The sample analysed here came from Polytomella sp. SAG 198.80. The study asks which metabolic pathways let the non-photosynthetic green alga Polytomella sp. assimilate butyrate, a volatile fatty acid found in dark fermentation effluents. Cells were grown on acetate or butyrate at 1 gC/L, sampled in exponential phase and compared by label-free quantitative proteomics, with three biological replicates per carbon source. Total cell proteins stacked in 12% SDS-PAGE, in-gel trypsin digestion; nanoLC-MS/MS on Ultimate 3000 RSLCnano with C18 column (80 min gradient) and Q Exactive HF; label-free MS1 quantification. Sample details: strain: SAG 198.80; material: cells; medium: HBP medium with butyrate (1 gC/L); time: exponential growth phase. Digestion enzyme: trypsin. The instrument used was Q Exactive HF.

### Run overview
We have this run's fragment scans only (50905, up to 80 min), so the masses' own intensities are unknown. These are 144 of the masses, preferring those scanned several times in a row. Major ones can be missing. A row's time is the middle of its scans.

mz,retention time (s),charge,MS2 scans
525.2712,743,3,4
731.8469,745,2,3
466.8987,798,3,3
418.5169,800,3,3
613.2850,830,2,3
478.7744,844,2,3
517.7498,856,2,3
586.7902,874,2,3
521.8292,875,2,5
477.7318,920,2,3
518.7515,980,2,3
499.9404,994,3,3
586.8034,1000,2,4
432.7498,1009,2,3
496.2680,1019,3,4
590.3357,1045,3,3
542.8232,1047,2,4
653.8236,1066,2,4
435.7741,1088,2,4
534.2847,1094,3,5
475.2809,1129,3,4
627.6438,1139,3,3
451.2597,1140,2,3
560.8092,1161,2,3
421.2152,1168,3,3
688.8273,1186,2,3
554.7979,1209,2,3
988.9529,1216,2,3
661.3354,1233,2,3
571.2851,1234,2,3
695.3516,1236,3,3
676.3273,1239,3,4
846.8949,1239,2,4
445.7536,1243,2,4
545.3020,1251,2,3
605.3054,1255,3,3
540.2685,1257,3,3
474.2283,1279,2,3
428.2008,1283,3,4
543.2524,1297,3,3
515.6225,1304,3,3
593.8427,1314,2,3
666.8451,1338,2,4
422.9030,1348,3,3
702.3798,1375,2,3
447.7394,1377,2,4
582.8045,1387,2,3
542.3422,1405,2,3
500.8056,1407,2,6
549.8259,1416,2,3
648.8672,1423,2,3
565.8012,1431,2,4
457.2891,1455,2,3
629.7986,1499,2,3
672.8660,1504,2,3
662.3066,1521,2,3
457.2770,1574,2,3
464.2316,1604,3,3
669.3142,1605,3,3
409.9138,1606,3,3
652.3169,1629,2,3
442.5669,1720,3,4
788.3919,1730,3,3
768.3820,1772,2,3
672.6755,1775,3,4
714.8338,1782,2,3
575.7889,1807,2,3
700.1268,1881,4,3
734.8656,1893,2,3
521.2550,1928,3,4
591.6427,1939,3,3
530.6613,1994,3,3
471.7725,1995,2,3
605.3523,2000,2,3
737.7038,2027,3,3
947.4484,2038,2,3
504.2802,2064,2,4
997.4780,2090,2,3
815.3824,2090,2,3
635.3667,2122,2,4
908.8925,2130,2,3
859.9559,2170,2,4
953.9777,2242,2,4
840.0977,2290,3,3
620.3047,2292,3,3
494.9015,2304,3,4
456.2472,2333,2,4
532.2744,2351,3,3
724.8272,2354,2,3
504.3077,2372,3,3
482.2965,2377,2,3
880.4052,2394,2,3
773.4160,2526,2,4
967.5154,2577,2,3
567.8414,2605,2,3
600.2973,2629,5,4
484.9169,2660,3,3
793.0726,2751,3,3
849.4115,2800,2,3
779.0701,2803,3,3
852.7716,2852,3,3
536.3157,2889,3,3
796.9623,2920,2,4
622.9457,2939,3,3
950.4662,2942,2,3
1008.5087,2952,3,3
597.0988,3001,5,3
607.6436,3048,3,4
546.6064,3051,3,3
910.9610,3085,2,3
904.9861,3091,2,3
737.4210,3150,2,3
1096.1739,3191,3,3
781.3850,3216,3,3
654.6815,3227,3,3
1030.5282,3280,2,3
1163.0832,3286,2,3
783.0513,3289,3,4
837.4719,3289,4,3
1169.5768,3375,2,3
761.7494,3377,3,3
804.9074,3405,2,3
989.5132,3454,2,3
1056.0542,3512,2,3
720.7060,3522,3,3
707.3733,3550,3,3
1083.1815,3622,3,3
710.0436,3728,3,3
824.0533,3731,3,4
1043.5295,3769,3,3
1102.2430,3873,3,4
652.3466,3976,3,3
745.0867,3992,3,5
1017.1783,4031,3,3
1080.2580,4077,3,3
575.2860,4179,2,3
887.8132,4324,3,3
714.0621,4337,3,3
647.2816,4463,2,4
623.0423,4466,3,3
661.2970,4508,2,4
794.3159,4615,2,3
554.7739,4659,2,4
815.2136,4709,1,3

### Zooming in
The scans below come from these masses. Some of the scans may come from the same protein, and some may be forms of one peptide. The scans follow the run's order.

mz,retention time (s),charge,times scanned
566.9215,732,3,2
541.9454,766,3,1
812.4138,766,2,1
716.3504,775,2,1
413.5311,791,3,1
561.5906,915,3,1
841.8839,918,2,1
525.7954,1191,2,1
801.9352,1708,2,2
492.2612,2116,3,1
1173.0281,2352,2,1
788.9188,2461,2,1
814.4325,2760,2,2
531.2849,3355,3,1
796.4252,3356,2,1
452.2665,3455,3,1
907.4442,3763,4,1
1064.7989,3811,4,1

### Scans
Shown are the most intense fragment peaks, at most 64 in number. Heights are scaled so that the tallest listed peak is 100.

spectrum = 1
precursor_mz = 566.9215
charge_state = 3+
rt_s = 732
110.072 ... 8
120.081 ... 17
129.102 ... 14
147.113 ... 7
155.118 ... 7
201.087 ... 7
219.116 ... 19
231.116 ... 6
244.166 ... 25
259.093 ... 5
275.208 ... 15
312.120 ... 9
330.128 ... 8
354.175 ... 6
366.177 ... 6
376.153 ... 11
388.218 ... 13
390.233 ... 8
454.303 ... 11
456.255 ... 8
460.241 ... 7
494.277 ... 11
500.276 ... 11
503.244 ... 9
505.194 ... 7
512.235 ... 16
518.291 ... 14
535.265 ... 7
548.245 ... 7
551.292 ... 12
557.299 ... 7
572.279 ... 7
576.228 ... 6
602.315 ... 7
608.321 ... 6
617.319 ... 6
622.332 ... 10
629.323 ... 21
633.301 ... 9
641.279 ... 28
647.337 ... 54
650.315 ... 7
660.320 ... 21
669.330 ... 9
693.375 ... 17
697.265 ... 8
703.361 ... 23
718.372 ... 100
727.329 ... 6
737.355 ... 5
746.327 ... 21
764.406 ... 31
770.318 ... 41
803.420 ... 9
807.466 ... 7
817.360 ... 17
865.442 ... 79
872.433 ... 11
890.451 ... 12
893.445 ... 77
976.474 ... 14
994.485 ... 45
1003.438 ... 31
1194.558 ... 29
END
Hits:
1. M(ox)VEEAEEFAEQDKK (confidence 99%)
Labelled peaks:
* 120.081 = immonium F
* 129.102 = y1-H2O
* 147.113 = y1
* 201.087 = int EA
* 219.116 = a2
* 259.093 = int EE
* 275.208 = y2
* 312.120 = int EEA-H2O
* 330.128 = int EEA
* 376.153 = b3
* 390.233 = y3
* 500.276 = y4-H2O
* 505.194 = b4
* 512.235 = b5-CH4SO
* 518.291 = y4
* 576.228 = b5
* 629.323 = y5-H2O
* 641.279 = b6-CH4SO
* 647.337 = y5
* 718.372 = y6
* 770.318 = b7-CH4SO
* 865.442 = y7
* 976.474 = y8-H2O
* 994.485 = y8
* 1194.558 = y10

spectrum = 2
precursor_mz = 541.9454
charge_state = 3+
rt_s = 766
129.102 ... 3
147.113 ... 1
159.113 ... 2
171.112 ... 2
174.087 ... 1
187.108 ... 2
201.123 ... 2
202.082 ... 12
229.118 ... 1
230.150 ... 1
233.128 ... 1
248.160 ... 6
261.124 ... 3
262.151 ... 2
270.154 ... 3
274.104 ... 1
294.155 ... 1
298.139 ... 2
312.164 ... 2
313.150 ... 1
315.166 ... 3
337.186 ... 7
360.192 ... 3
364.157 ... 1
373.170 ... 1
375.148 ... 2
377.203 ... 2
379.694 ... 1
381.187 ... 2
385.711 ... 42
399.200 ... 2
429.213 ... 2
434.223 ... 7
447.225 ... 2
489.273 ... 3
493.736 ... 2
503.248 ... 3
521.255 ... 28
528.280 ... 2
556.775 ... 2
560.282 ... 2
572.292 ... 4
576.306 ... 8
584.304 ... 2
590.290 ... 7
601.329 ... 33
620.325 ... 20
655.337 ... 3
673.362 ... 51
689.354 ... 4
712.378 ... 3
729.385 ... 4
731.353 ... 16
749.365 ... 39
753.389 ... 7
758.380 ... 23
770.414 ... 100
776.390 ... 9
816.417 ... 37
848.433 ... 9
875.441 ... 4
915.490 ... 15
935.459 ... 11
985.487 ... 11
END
Hits:
1. NSKPYVSVEVSGETK (confidence 99%)
Labelled peaks:
* 129.102 = y1-H2O
* 147.113 = y1
* 174.087 = a2
* 202.082 = b2
* 230.150 = y2-H2O
* 248.160 = y2
* 274.104 = int SGE
* 312.164 = b3-H2O
* 313.150 = b3-NH3
* 360.192 = int PYV
* 373.170 = int EVSG
* 375.148 = int SGET
* 377.203 = y3
* 379.694 = b7-H2O++
* 434.223 = y4
* 447.225 = int PYVS
* 503.248 = y5-H2O
* 521.255 = y5
* 590.290 = b5
* 620.325 = y6
* 689.354 = b6
* 731.353 = y7-H2O
* 749.365 = y7
* 758.380 = b7-H2O
* 776.390 = b7
* 848.433 = y8
* 935.459 = y9

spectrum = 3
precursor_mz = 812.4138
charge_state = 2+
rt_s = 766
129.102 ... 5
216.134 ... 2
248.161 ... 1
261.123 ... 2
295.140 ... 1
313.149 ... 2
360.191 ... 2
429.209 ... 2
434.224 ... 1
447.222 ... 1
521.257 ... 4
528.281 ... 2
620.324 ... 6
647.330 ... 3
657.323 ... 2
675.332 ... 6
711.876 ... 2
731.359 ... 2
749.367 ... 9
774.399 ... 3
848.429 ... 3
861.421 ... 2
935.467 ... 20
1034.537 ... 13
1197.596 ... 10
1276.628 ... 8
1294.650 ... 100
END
Same neutral mass as scan 2, in a different charge state and at about the same time. The peaks in common include scan 2's y2, y4, y5, y6, y7, y8 and y9.
Hits:
1. NSKPYVSVEVSGETK (confidence 99%)
Labelled peaks:
* 129.102 = y1-H2O
* 216.134 = int SK
* 248.161 = y2
* 261.123 = int PY
* 313.149 = b3-NH3
* 360.191 = int PYV
* 434.224 = y4
* 447.222 = int PYVS
* 521.257 = y5
* 620.324 = y6
* 675.332 = int PYVSVE
* 711.876 = y13++
* 731.359 = y7-H2O
* 749.367 = y7
* 848.429 = y8
* 935.467 = y9
* 1034.537 = y10
* 1197.596 = y11
* 1294.650 = y12

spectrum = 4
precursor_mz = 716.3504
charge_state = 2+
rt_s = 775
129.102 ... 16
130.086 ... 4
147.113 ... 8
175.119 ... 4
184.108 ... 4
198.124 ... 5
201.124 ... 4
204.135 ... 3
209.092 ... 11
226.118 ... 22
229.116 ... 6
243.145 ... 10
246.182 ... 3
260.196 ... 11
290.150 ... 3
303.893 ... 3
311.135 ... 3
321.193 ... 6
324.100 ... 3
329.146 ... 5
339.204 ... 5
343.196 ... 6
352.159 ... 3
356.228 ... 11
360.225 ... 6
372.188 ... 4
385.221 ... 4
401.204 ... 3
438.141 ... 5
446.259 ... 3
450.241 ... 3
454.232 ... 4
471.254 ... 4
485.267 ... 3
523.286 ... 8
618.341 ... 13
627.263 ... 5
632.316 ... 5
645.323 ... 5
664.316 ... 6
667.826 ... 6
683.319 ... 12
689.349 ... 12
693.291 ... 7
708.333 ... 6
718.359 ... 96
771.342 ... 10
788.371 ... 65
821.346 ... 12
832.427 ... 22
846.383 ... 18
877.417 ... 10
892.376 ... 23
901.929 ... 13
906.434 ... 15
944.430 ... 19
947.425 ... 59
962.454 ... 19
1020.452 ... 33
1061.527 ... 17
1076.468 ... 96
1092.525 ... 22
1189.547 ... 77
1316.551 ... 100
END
Hits:
1. NKLETYC(cam)YNVK (confidence 99%)
Labelled peaks:
* 129.102 = y1-H2O
* 130.086 = y1-NH3
* 147.113 = y1
* 226.118 = b2-NH3
* 243.145 = b2
* 246.182 = y2
* 339.204 = b3-NH3
* 343.196 = y3-NH3
* 356.228 = b3
* 360.225 = y3
* 438.141 = int C(cam)YN
* 485.267 = b4
* 523.286 = y4
* 683.319 = y5
* 846.383 = y6
* 892.376 = b7-NH3
* 947.425 = y7
* 1076.468 = y8
* 1189.547 = y9

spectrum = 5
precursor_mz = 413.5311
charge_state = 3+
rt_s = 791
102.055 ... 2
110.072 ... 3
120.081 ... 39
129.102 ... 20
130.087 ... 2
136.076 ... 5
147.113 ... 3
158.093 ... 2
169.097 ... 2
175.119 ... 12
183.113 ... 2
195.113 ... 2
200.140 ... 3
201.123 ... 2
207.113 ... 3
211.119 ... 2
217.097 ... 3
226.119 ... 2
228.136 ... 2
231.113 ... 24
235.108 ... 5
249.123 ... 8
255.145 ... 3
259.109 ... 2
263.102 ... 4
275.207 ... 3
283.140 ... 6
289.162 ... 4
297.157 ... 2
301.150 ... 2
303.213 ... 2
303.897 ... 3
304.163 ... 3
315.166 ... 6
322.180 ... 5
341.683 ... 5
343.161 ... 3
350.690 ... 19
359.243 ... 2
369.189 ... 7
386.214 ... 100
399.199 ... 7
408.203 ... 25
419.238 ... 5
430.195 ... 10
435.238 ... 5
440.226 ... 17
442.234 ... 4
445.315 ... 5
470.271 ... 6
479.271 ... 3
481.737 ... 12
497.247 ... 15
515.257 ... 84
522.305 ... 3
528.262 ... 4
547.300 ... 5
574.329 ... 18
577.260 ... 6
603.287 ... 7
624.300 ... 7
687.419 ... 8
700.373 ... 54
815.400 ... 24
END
Hits:
1. EFFDGKEPNR (confidence 99%)
Labelled peaks:
* 102.055 = a1
* 120.081 = immonium F
* 158.093 = y1-NH3
* 175.119 = y1
* 235.108 = int FD-CO
* 249.123 = a2
* 259.109 = b2-H2O
* 263.102 = int FD
* 289.162 = y2
* 297.157 = int GKE-H2O
* 301.150 = int DGK
* 315.166 = int GKE
* 322.180 = y5++
* 341.683 = y6-H2O++
* 350.690 = y6++
* 369.189 = y3-NH3
* 386.214 = y3
* 399.199 = y7-H2O++
* 408.203 = y7++
* 430.195 = int DGKE
* 481.737 = y8++
* 497.247 = y4-H2O
* 515.257 = y4
* 700.373 = y6
* 815.400 = y7

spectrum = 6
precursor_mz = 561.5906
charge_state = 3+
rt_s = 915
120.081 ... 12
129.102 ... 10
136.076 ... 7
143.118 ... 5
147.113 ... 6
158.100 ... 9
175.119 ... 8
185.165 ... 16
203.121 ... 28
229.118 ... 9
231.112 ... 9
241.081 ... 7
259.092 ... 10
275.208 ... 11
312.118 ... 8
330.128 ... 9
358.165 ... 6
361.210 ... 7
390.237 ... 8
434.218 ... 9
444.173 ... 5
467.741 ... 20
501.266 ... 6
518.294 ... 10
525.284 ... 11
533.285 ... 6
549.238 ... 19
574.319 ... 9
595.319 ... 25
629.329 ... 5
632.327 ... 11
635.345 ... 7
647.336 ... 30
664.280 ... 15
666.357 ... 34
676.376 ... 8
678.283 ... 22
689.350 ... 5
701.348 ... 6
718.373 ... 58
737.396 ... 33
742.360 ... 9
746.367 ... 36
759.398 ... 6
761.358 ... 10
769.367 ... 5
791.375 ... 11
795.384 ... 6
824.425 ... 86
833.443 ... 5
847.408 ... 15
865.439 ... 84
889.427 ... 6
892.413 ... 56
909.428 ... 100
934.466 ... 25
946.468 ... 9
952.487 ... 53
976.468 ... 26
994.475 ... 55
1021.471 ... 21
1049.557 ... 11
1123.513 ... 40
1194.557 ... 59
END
Compared with scan 1, this peptide measures about 15.99 Da lighter. Shared peaks include scan 1's y2, y3, y4, y5, y6, y7, y8 and y10.
Hits:
1. MVEEAEEFAEQDKK (confidence 99%)
Labelled peaks:
* 120.081 = immonium F
* 129.102 = y1-H2O
* 147.113 = y1
* 203.121 = a2
* 231.112 = b2
* 275.208 = y2
* 312.118 = int EEA-H2O
* 330.128 = int EEA
* 390.237 = y3
* 444.173 = int AEQD
* 501.266 = y4-NH3
* 518.294 = y4
* 629.329 = y5-H2O
* 647.336 = y5
* 701.348 = y6-NH3
* 718.373 = y6
* 865.439 = y7
* 976.468 = y8-H2O
* 994.475 = y8
* 1123.513 = y9
* 1194.557 = y10

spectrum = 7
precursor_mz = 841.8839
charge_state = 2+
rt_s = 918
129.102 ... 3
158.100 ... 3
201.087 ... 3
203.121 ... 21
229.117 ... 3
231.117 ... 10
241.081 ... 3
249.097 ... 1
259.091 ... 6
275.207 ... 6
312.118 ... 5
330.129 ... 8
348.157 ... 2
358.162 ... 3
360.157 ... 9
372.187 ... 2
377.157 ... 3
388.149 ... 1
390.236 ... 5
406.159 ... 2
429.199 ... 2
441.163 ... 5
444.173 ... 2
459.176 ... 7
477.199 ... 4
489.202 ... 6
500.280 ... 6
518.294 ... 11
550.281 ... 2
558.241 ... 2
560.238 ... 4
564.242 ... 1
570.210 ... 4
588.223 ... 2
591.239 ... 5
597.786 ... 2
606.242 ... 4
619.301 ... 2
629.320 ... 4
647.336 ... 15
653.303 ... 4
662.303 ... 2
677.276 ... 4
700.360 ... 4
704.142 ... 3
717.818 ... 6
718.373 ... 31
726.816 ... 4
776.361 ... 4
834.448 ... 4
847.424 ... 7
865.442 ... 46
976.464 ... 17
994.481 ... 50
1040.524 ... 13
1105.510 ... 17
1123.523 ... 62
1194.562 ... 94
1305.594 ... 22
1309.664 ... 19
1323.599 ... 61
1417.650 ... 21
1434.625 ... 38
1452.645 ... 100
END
The same neutral mass as scan 6, at another charge and at about the same time. Shared peaks include scan 6's y3, y4, y5, y6, y7, y8, y9 and y10.
Hits:
1. MVEEAEEFAEQDKK (confidence 99%)
Labelled peaks:
* 129.102 = y1-H2O
* 201.087 = int EA
* 203.121 = a2
* 229.117 = int VE
* 231.117 = b2
* 241.081 = int EE-H2O
* 259.091 = int EE
* 275.207 = y2
* 312.118 = int EEA-H2O
* 330.129 = int EEA
* 348.157 = int EFA
* 358.162 = int VEE
* 360.157 = b3
* 372.187 = int QDK
* 388.149 = int EEF-H2O
* 390.236 = y3
* 406.159 = int EEF
* 429.199 = int VEEA
* 444.173 = int AEQD
* 477.199 = int AEEF
* 489.202 = b4
* 500.280 = y4-H2O
* 518.294 = y4
* 560.238 = b5
* 597.786 = y10++
* 629.320 = y5-H2O
* 647.336 = y5
* 653.303 = y11-H2O++
* 662.303 = y11++
* 700.360 = y6-H2O
* 717.818 = y12-H2O++
* 718.373 = y6
* 776.361 = y13++
* 847.424 = y7-H2O
* 865.442 = y7
* 976.464 = y8-H2O
* 994.481 = y8
* 1105.510 = y9-H2O
* 1123.523 = y9
* 1194.562 = y10
* 1305.594 = y11-H2O
* 1323.599 = y11
* 1434.625 = y12-H2O
* 1452.645 = y12

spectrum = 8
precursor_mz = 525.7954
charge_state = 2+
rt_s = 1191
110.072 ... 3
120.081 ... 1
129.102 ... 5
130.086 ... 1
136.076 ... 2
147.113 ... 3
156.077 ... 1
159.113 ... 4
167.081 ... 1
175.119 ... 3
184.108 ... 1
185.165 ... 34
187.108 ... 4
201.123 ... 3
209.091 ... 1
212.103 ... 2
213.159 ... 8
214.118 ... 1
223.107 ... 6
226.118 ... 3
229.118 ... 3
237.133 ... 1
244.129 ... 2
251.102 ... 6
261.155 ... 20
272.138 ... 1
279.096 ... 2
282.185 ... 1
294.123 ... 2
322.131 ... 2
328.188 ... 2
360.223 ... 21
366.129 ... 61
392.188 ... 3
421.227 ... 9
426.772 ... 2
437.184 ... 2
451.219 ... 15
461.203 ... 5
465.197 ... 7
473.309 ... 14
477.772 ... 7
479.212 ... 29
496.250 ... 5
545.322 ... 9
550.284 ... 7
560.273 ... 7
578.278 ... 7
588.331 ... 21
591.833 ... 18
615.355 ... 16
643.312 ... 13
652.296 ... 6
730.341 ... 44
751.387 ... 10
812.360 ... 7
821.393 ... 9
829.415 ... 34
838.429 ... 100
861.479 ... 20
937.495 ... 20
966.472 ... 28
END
Hits:
1. LVSYDIVNK (confidence 99%)
Labelled peaks:
* 129.102 = y1-H2O
* 130.086 = y1-NH3
* 136.076 = immonium Y
* 147.113 = y1
* 159.113 = int VS-CO
* 185.165 = a2
* 187.108 = int VS
* 201.123 = int DI-CO
* 213.159 = b2
* 214.118 = int VN
* 223.107 = int SY-CO
* 229.118 = int DI
* 244.129 = y2-NH3
* 251.102 = int SY
* 261.155 = y2
* 279.096 = int YD
* 328.188 = int DIV
* 360.223 = y3
* 366.129 = int SYD
* 465.197 = int VSYD
* 473.309 = y4
* 479.212 = int SYDI
* 550.284 = a5
* 560.273 = b5-H2O
* 578.278 = b5
* 588.331 = y5
* 838.429 = y7
* 937.495 = y8

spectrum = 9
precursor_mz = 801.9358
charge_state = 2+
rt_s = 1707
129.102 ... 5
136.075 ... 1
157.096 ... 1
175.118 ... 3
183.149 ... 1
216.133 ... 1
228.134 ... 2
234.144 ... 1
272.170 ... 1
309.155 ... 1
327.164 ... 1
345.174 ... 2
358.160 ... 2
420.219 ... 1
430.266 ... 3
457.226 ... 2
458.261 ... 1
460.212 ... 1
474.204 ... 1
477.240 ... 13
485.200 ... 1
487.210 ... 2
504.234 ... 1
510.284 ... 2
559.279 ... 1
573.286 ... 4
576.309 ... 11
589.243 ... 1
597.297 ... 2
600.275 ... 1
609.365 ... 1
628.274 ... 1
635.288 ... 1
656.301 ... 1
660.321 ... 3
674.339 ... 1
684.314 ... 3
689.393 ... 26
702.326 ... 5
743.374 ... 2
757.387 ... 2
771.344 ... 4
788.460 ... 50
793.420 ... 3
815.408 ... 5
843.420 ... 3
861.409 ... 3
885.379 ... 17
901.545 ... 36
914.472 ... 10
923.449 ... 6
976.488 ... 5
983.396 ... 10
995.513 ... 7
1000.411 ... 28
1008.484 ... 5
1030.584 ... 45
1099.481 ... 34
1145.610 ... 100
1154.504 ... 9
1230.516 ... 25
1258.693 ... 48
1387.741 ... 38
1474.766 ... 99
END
Hits:
1. KSEIDEIVLVGGSTR (confidence 99%)
Labelled peaks:
* 129.102 = int VG-CO
* 157.096 = int VG
* 175.118 = y1
* 216.133 = b2
* 327.164 = b3-H2O
* 345.174 = b3
* 358.160 = int EID
* 420.219 = y4
* 430.266 = a4
* 457.226 = int DEIV
* 458.261 = b4
* 460.212 = y5-NH3
* 477.240 = y5
* 559.279 = y6-NH3
* 573.286 = b5
* 576.309 = y6
* 684.314 = b6-H2O
* 689.393 = y7
* 702.326 = b6
* 788.460 = y8
* 793.420 = parent-NH3++
* 815.408 = b7
* 901.545 = y9
* 914.472 = b8
* 1030.584 = y10
* 1145.610 = y11
* 1258.693 = y12
* 1387.741 = y13
* 1474.766 = y14

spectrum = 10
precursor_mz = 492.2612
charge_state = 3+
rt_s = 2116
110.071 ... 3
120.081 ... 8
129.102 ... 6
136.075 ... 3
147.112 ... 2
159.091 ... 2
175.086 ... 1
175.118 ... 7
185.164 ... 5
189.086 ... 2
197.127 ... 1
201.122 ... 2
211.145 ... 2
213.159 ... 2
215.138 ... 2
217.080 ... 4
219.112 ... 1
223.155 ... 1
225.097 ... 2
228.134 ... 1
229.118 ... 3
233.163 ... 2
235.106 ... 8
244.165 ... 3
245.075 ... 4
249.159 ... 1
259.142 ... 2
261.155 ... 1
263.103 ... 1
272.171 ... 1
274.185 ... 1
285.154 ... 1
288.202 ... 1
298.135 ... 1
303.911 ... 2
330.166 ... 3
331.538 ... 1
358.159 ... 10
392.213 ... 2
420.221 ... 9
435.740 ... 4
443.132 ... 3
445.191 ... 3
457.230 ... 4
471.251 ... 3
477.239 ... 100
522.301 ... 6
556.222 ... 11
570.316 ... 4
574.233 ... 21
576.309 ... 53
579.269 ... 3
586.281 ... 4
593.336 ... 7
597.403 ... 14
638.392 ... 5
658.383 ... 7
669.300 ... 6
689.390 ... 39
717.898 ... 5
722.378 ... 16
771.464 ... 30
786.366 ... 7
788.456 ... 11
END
Compared with scan 9, the neutral mass is about 128.10 Da lighter. The peaks in common include that scan's y1, y4, y5, y6, y7 and y8. Shifted by that mass: scan 9's b3 to 217.080 (b2 here), b4 to 330.166 (b3 here), b5 to 445.191 (b4 here), b6 to 574.233 (b5 here).
Hits:
1. SEIDEIVLVGGSTR (confidence 99%)
Labelled peaks:
* 175.118 = y1
* 185.164 = int IV-CO
* 189.086 = a2
* 201.122 = int ID-CO
* 213.159 = int IV
* 217.080 = b2
* 229.118 = int ID
* 245.075 = int DE
* 259.142 = y2-NH3
* 330.166 = b3
* 358.159 = int EID
* 420.221 = y4
* 445.191 = b4
* 457.230 = int DEIV
* 477.239 = y5
* 556.222 = b5-H2O
* 574.233 = b5
* 576.309 = y6
* 669.300 = b6-H2O
* 689.390 = y7
* 788.456 = y8

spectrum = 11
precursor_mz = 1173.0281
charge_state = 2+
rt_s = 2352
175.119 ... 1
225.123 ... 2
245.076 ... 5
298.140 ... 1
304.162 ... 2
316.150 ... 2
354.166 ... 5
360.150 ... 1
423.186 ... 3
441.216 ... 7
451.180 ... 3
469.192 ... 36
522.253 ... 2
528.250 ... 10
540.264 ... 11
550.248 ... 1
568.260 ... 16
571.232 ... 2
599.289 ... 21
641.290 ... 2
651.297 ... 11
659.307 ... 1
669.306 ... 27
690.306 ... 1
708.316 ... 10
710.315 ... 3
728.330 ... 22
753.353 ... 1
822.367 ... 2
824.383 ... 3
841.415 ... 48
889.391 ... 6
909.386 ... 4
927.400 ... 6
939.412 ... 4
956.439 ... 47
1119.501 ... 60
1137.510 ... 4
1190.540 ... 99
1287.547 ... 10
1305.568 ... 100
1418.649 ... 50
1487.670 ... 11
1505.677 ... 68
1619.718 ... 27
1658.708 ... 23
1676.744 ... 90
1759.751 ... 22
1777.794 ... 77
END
Hits: not identified

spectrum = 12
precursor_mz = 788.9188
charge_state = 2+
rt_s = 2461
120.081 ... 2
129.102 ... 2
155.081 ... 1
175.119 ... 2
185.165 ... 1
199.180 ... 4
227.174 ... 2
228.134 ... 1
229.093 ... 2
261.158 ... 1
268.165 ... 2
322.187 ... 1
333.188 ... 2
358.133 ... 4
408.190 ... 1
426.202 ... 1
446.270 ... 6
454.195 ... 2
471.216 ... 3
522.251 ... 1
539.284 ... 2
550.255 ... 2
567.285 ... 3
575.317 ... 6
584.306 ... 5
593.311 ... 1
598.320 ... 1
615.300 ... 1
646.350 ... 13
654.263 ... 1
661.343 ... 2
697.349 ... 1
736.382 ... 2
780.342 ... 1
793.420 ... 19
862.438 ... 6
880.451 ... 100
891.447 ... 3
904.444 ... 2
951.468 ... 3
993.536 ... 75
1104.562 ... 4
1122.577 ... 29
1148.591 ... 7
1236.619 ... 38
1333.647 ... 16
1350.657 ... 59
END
Hits: unknown

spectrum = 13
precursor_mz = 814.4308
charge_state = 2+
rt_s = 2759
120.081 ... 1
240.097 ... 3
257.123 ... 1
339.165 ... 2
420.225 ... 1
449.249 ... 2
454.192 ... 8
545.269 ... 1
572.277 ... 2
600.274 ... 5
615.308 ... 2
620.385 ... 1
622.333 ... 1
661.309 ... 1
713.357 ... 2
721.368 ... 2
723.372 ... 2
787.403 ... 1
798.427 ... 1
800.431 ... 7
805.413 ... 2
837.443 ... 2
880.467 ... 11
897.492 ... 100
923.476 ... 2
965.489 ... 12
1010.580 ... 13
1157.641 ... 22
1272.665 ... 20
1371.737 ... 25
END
Hits:
1. QQVDFIPPAVAWTR (confidence 90%)
Labelled peaks:
* 120.081 = immonium F
* 240.097 = b2-NH3
* 257.123 = b2
* 339.165 = b3-NH3
* 449.249 = y8++
* 454.192 = b4-NH3
* 600.274 = b5-H2O
* 622.333 = int PPAVAW
* 713.357 = b6-H2O
* 800.431 = y7
* 880.467 = y8-NH3
* 897.492 = y8
* 1010.580 = y9
* 1157.641 = y10
* 1272.665 = y11
* 1371.737 = y12

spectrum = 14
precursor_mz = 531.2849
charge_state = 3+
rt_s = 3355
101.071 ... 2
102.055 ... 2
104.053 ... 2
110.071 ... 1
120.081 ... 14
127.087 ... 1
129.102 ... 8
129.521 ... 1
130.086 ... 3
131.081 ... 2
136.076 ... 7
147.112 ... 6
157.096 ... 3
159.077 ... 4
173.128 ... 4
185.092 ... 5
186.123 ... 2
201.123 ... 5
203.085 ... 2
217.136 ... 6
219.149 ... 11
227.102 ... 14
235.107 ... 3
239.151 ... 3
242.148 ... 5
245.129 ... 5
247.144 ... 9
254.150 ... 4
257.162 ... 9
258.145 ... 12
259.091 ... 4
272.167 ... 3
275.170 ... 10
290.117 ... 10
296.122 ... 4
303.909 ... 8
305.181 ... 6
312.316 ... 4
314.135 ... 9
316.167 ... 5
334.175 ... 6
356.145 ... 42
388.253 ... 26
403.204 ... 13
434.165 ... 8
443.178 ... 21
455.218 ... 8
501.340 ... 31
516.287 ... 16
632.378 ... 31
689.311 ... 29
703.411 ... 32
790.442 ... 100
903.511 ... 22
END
Hits:
1. VFSPEEISAMILQK (confidence 99%)
Labelled peaks:
* 101.071 = immonium Q
* 102.055 = immonium E
* 104.053 = immonium M
* 120.081 = immonium F
* 129.102 = y1-H2O
* 130.086 = y1-NH3
* 131.081 = int SA-CO
* 147.112 = y1
* 157.096 = int SP-CO
* 159.077 = int SA
* 173.128 = int IS-CO
* 185.092 = int SP
* 201.123 = int IS
* 203.085 = int AM
* 217.136 = int MI-CO
* 219.149 = a2
* 227.102 = int PE
* 235.107 = int FS
* 242.148 = int LQ
* 245.129 = int MI
* 247.144 = b2
* 257.162 = y2-H2O
* 258.145 = y2-NH3
* 259.091 = int EE
* 275.170 = y2
* 290.117 = int SAM
* 296.122 = int SPE-H2O
* 314.135 = int SPE
* 316.167 = b3-H2O
* 334.175 = b3
* 356.145 = int PEE
* 388.253 = y3
* 443.178 = int SPEE
* 501.340 = y4
* 632.378 = y5
* 689.311 = b6
* 703.411 = y6
* 790.442 = y7

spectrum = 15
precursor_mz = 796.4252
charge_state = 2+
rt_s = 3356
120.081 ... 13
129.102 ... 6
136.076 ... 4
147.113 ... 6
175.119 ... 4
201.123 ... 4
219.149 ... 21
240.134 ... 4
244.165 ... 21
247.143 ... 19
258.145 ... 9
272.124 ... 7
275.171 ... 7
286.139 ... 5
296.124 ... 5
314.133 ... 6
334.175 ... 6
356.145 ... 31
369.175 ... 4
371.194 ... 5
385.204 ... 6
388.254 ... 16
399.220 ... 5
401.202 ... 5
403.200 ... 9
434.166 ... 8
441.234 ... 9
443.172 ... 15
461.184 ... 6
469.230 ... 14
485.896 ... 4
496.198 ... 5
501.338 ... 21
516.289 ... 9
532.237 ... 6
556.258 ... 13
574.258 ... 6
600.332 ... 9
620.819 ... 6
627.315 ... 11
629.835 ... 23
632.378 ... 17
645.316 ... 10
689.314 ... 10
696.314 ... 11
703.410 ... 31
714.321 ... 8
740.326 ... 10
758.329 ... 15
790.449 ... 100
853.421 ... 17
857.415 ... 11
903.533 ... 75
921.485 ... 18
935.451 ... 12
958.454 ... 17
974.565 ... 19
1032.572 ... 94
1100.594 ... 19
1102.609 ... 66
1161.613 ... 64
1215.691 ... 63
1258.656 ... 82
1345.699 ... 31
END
The same neutral mass as scan 14, in a different charge state and at about the same time. The peaks in common include scan 14's b6, y1, y2, y3, y4, y5, y6 and y7.
Hits:
1. VFSPEEISAMILQK (confidence 99%)
Labelled peaks:
* 120.081 = immonium F
* 129.102 = y1-H2O
* 147.113 = y1
* 201.123 = int IS
* 219.149 = a2
* 247.143 = b2
* 258.145 = y2-NH3
* 275.171 = y2
* 296.124 = int SPE-H2O
* 314.133 = int SPE
* 334.175 = b3
* 356.145 = int PEE
* 388.254 = y3
* 401.202 = int EISA
* 403.200 = int ISAM
* 443.172 = int SPEE
* 469.230 = int PEEI
* 501.338 = y4
* 556.258 = int PEEIS
* 629.835 = y11++
* 632.378 = y5
* 689.314 = b6
* 703.410 = y6
* 790.449 = y7
* 903.533 = y8
* 1032.572 = y9
* 1161.613 = y10
* 1258.656 = y11
* 1345.699 = y12

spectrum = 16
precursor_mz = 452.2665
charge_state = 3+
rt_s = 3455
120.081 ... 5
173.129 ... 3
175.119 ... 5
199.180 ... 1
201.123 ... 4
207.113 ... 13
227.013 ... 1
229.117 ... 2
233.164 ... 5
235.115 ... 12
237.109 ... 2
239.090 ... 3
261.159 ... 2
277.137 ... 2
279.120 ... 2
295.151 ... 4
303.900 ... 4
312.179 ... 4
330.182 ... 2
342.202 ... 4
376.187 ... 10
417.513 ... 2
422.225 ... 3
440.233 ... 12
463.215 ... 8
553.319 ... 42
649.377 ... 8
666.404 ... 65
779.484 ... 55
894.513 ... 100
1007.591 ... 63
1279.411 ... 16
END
Hits:
1. ISFLDILLQHR (confidence 99%)
Labelled peaks:
* 120.081 = immonium F
* 173.129 = a2
* 175.119 = y1
* 201.123 = b2
* 229.117 = int LD
* 233.164 = int FL-CO
* 261.159 = int FL
* 295.151 = y2-NH3
* 312.179 = y2
* 330.182 = b3-H2O
* 342.202 = int LDI
* 376.187 = int FLD
* 422.225 = y3-H2O
* 440.233 = y3
* 463.215 = int SFLD
* 553.319 = y4
* 649.377 = y5-NH3
* 666.404 = y5
* 779.484 = y6
* 894.513 = y7
* 1007.591 = y8

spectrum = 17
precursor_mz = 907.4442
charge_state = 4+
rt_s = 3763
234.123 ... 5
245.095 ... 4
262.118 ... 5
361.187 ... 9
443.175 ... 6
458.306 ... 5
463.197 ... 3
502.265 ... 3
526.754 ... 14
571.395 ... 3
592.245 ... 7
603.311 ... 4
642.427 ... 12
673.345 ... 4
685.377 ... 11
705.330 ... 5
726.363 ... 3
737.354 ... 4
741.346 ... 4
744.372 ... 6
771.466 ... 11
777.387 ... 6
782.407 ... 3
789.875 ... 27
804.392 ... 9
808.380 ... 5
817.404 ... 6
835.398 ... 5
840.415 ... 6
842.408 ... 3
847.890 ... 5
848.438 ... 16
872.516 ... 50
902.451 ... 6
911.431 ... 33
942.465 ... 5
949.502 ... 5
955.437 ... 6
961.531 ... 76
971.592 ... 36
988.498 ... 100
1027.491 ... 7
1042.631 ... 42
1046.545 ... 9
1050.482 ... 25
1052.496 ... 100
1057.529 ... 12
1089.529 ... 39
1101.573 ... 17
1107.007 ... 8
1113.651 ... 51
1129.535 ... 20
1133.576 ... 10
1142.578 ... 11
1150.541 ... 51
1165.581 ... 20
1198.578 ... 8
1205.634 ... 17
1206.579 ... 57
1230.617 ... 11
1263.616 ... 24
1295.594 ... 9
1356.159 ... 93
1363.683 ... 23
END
Hits:
1. NFVPSEEIGQLLSLYDKDGAMAFEDRPGVWSR (confidence 90%)
Labelled peaks:
* 234.123 = a2
* 245.095 = b2-NH3
* 262.118 = b2
* 361.187 = b3
* 443.175 = int PSEE
* 789.875 = y14++
* 911.431 = y16++
* 955.437 = b9-H2O
* 1027.491 = b28+++
* 1050.482 = y18++
* 1089.529 = y29+++
* 1150.541 = y20++
* 1198.578 = y21-NH3++
* 1263.616 = b23++
* 1356.159 = y24++
Probable second peptide in the scan: VAMLSYSTLGSGAGPDVAAVTEAIAIVR, 3+, precursor 907.15. Ions: y4 458.306, b5 502.265, y5 571.395, y6 642.427, y7 771.466, y8 872.516, y9 971.592

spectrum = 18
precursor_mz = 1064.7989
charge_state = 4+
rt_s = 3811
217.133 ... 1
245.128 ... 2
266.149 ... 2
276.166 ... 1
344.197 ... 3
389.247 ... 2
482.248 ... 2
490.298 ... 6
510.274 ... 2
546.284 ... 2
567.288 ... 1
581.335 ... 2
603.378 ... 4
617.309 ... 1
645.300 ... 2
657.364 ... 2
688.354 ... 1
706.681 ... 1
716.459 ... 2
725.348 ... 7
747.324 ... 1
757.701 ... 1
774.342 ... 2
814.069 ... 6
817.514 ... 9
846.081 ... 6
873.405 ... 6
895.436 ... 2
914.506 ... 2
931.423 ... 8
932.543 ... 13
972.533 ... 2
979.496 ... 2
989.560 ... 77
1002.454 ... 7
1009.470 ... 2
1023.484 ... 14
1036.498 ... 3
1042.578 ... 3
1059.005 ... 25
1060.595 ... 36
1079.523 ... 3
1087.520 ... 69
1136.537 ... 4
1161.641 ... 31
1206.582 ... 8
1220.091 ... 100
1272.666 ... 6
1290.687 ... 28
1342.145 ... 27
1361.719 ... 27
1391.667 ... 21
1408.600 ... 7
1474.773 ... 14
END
Hits: not identified

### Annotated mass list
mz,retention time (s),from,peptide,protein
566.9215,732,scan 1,M(ox)VEEAEEFAEQDKK,Uncharacterized protein (A0A7S0UZ16)
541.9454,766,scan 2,NSKPYVSVEVSGETK,Uncharacterized protein (A0A7S0UZ16)
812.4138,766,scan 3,NSKPYVSVEVSGETK,Uncharacterized protein (A0A7S0UZ16)
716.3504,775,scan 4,NKLETYC(cam)YNVK,Uncharacterized protein (A0A7S0UZ16)
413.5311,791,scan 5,EFFDGKEPNR,Uncharacterized protein (A0A7S0UZ16)
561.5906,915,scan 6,MVEEAEEFAEQDKK,Uncharacterized protein (A0A7S0UZ16)
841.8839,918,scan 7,MVEEAEEFAEQDKK,Uncharacterized protein (A0A7S0UZ16)
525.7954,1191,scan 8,LVSYDIVNK,Uncharacterized protein (A0A7S0UZ16)
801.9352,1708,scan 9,KSEIDEIVLVGGSTR,Uncharacterized protein (A0A7S0UZ16)
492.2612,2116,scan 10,SEIDEIVLVGGSTR,Uncharacterized protein (A0A7S0UZ16)
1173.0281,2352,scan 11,unknown,-
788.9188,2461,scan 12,unknown,-
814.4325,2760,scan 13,QQVDFIPPAVAWTR,WW domain-containing protein (A0A7S0UVU5)
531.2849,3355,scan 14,VFSPEEISAMILQK,Uncharacterized protein (A0A7S0UZ16)
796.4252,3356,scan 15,VFSPEEISAMILQK,Uncharacterized protein (A0A7S0UZ16)
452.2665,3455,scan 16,ISFLDILLQHR,WW domain-containing protein (A0A7S0UVU5)
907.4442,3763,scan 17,NFVPSEEIGQLLSLYDKDGAMAFEDRPGVWSR,WW domain-containing protein (A0A7S0UVU5)
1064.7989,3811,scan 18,unknown,-

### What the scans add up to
- Scans 1, 2, 3, 4, 5, 6, 7, 8, 9, 10, 14 and 15: 8 peptides of Uncharacterized protein (PPAR00522_LOCUS9605, A0A7S0UZ16, Polytomella parva). These scans cover residues 114-151, 352-366, 376-385, 542-555 and 564-574 of its 653 residues.
- Scans 13, 16 and 17: 3 peptides of WW domain-containing protein (PPAR00522_LOCUS7118, A0A7S0UVU5, Polytomella parva). These scans cover residues 85-95, 144-175 and 239-252 of its 382 residues.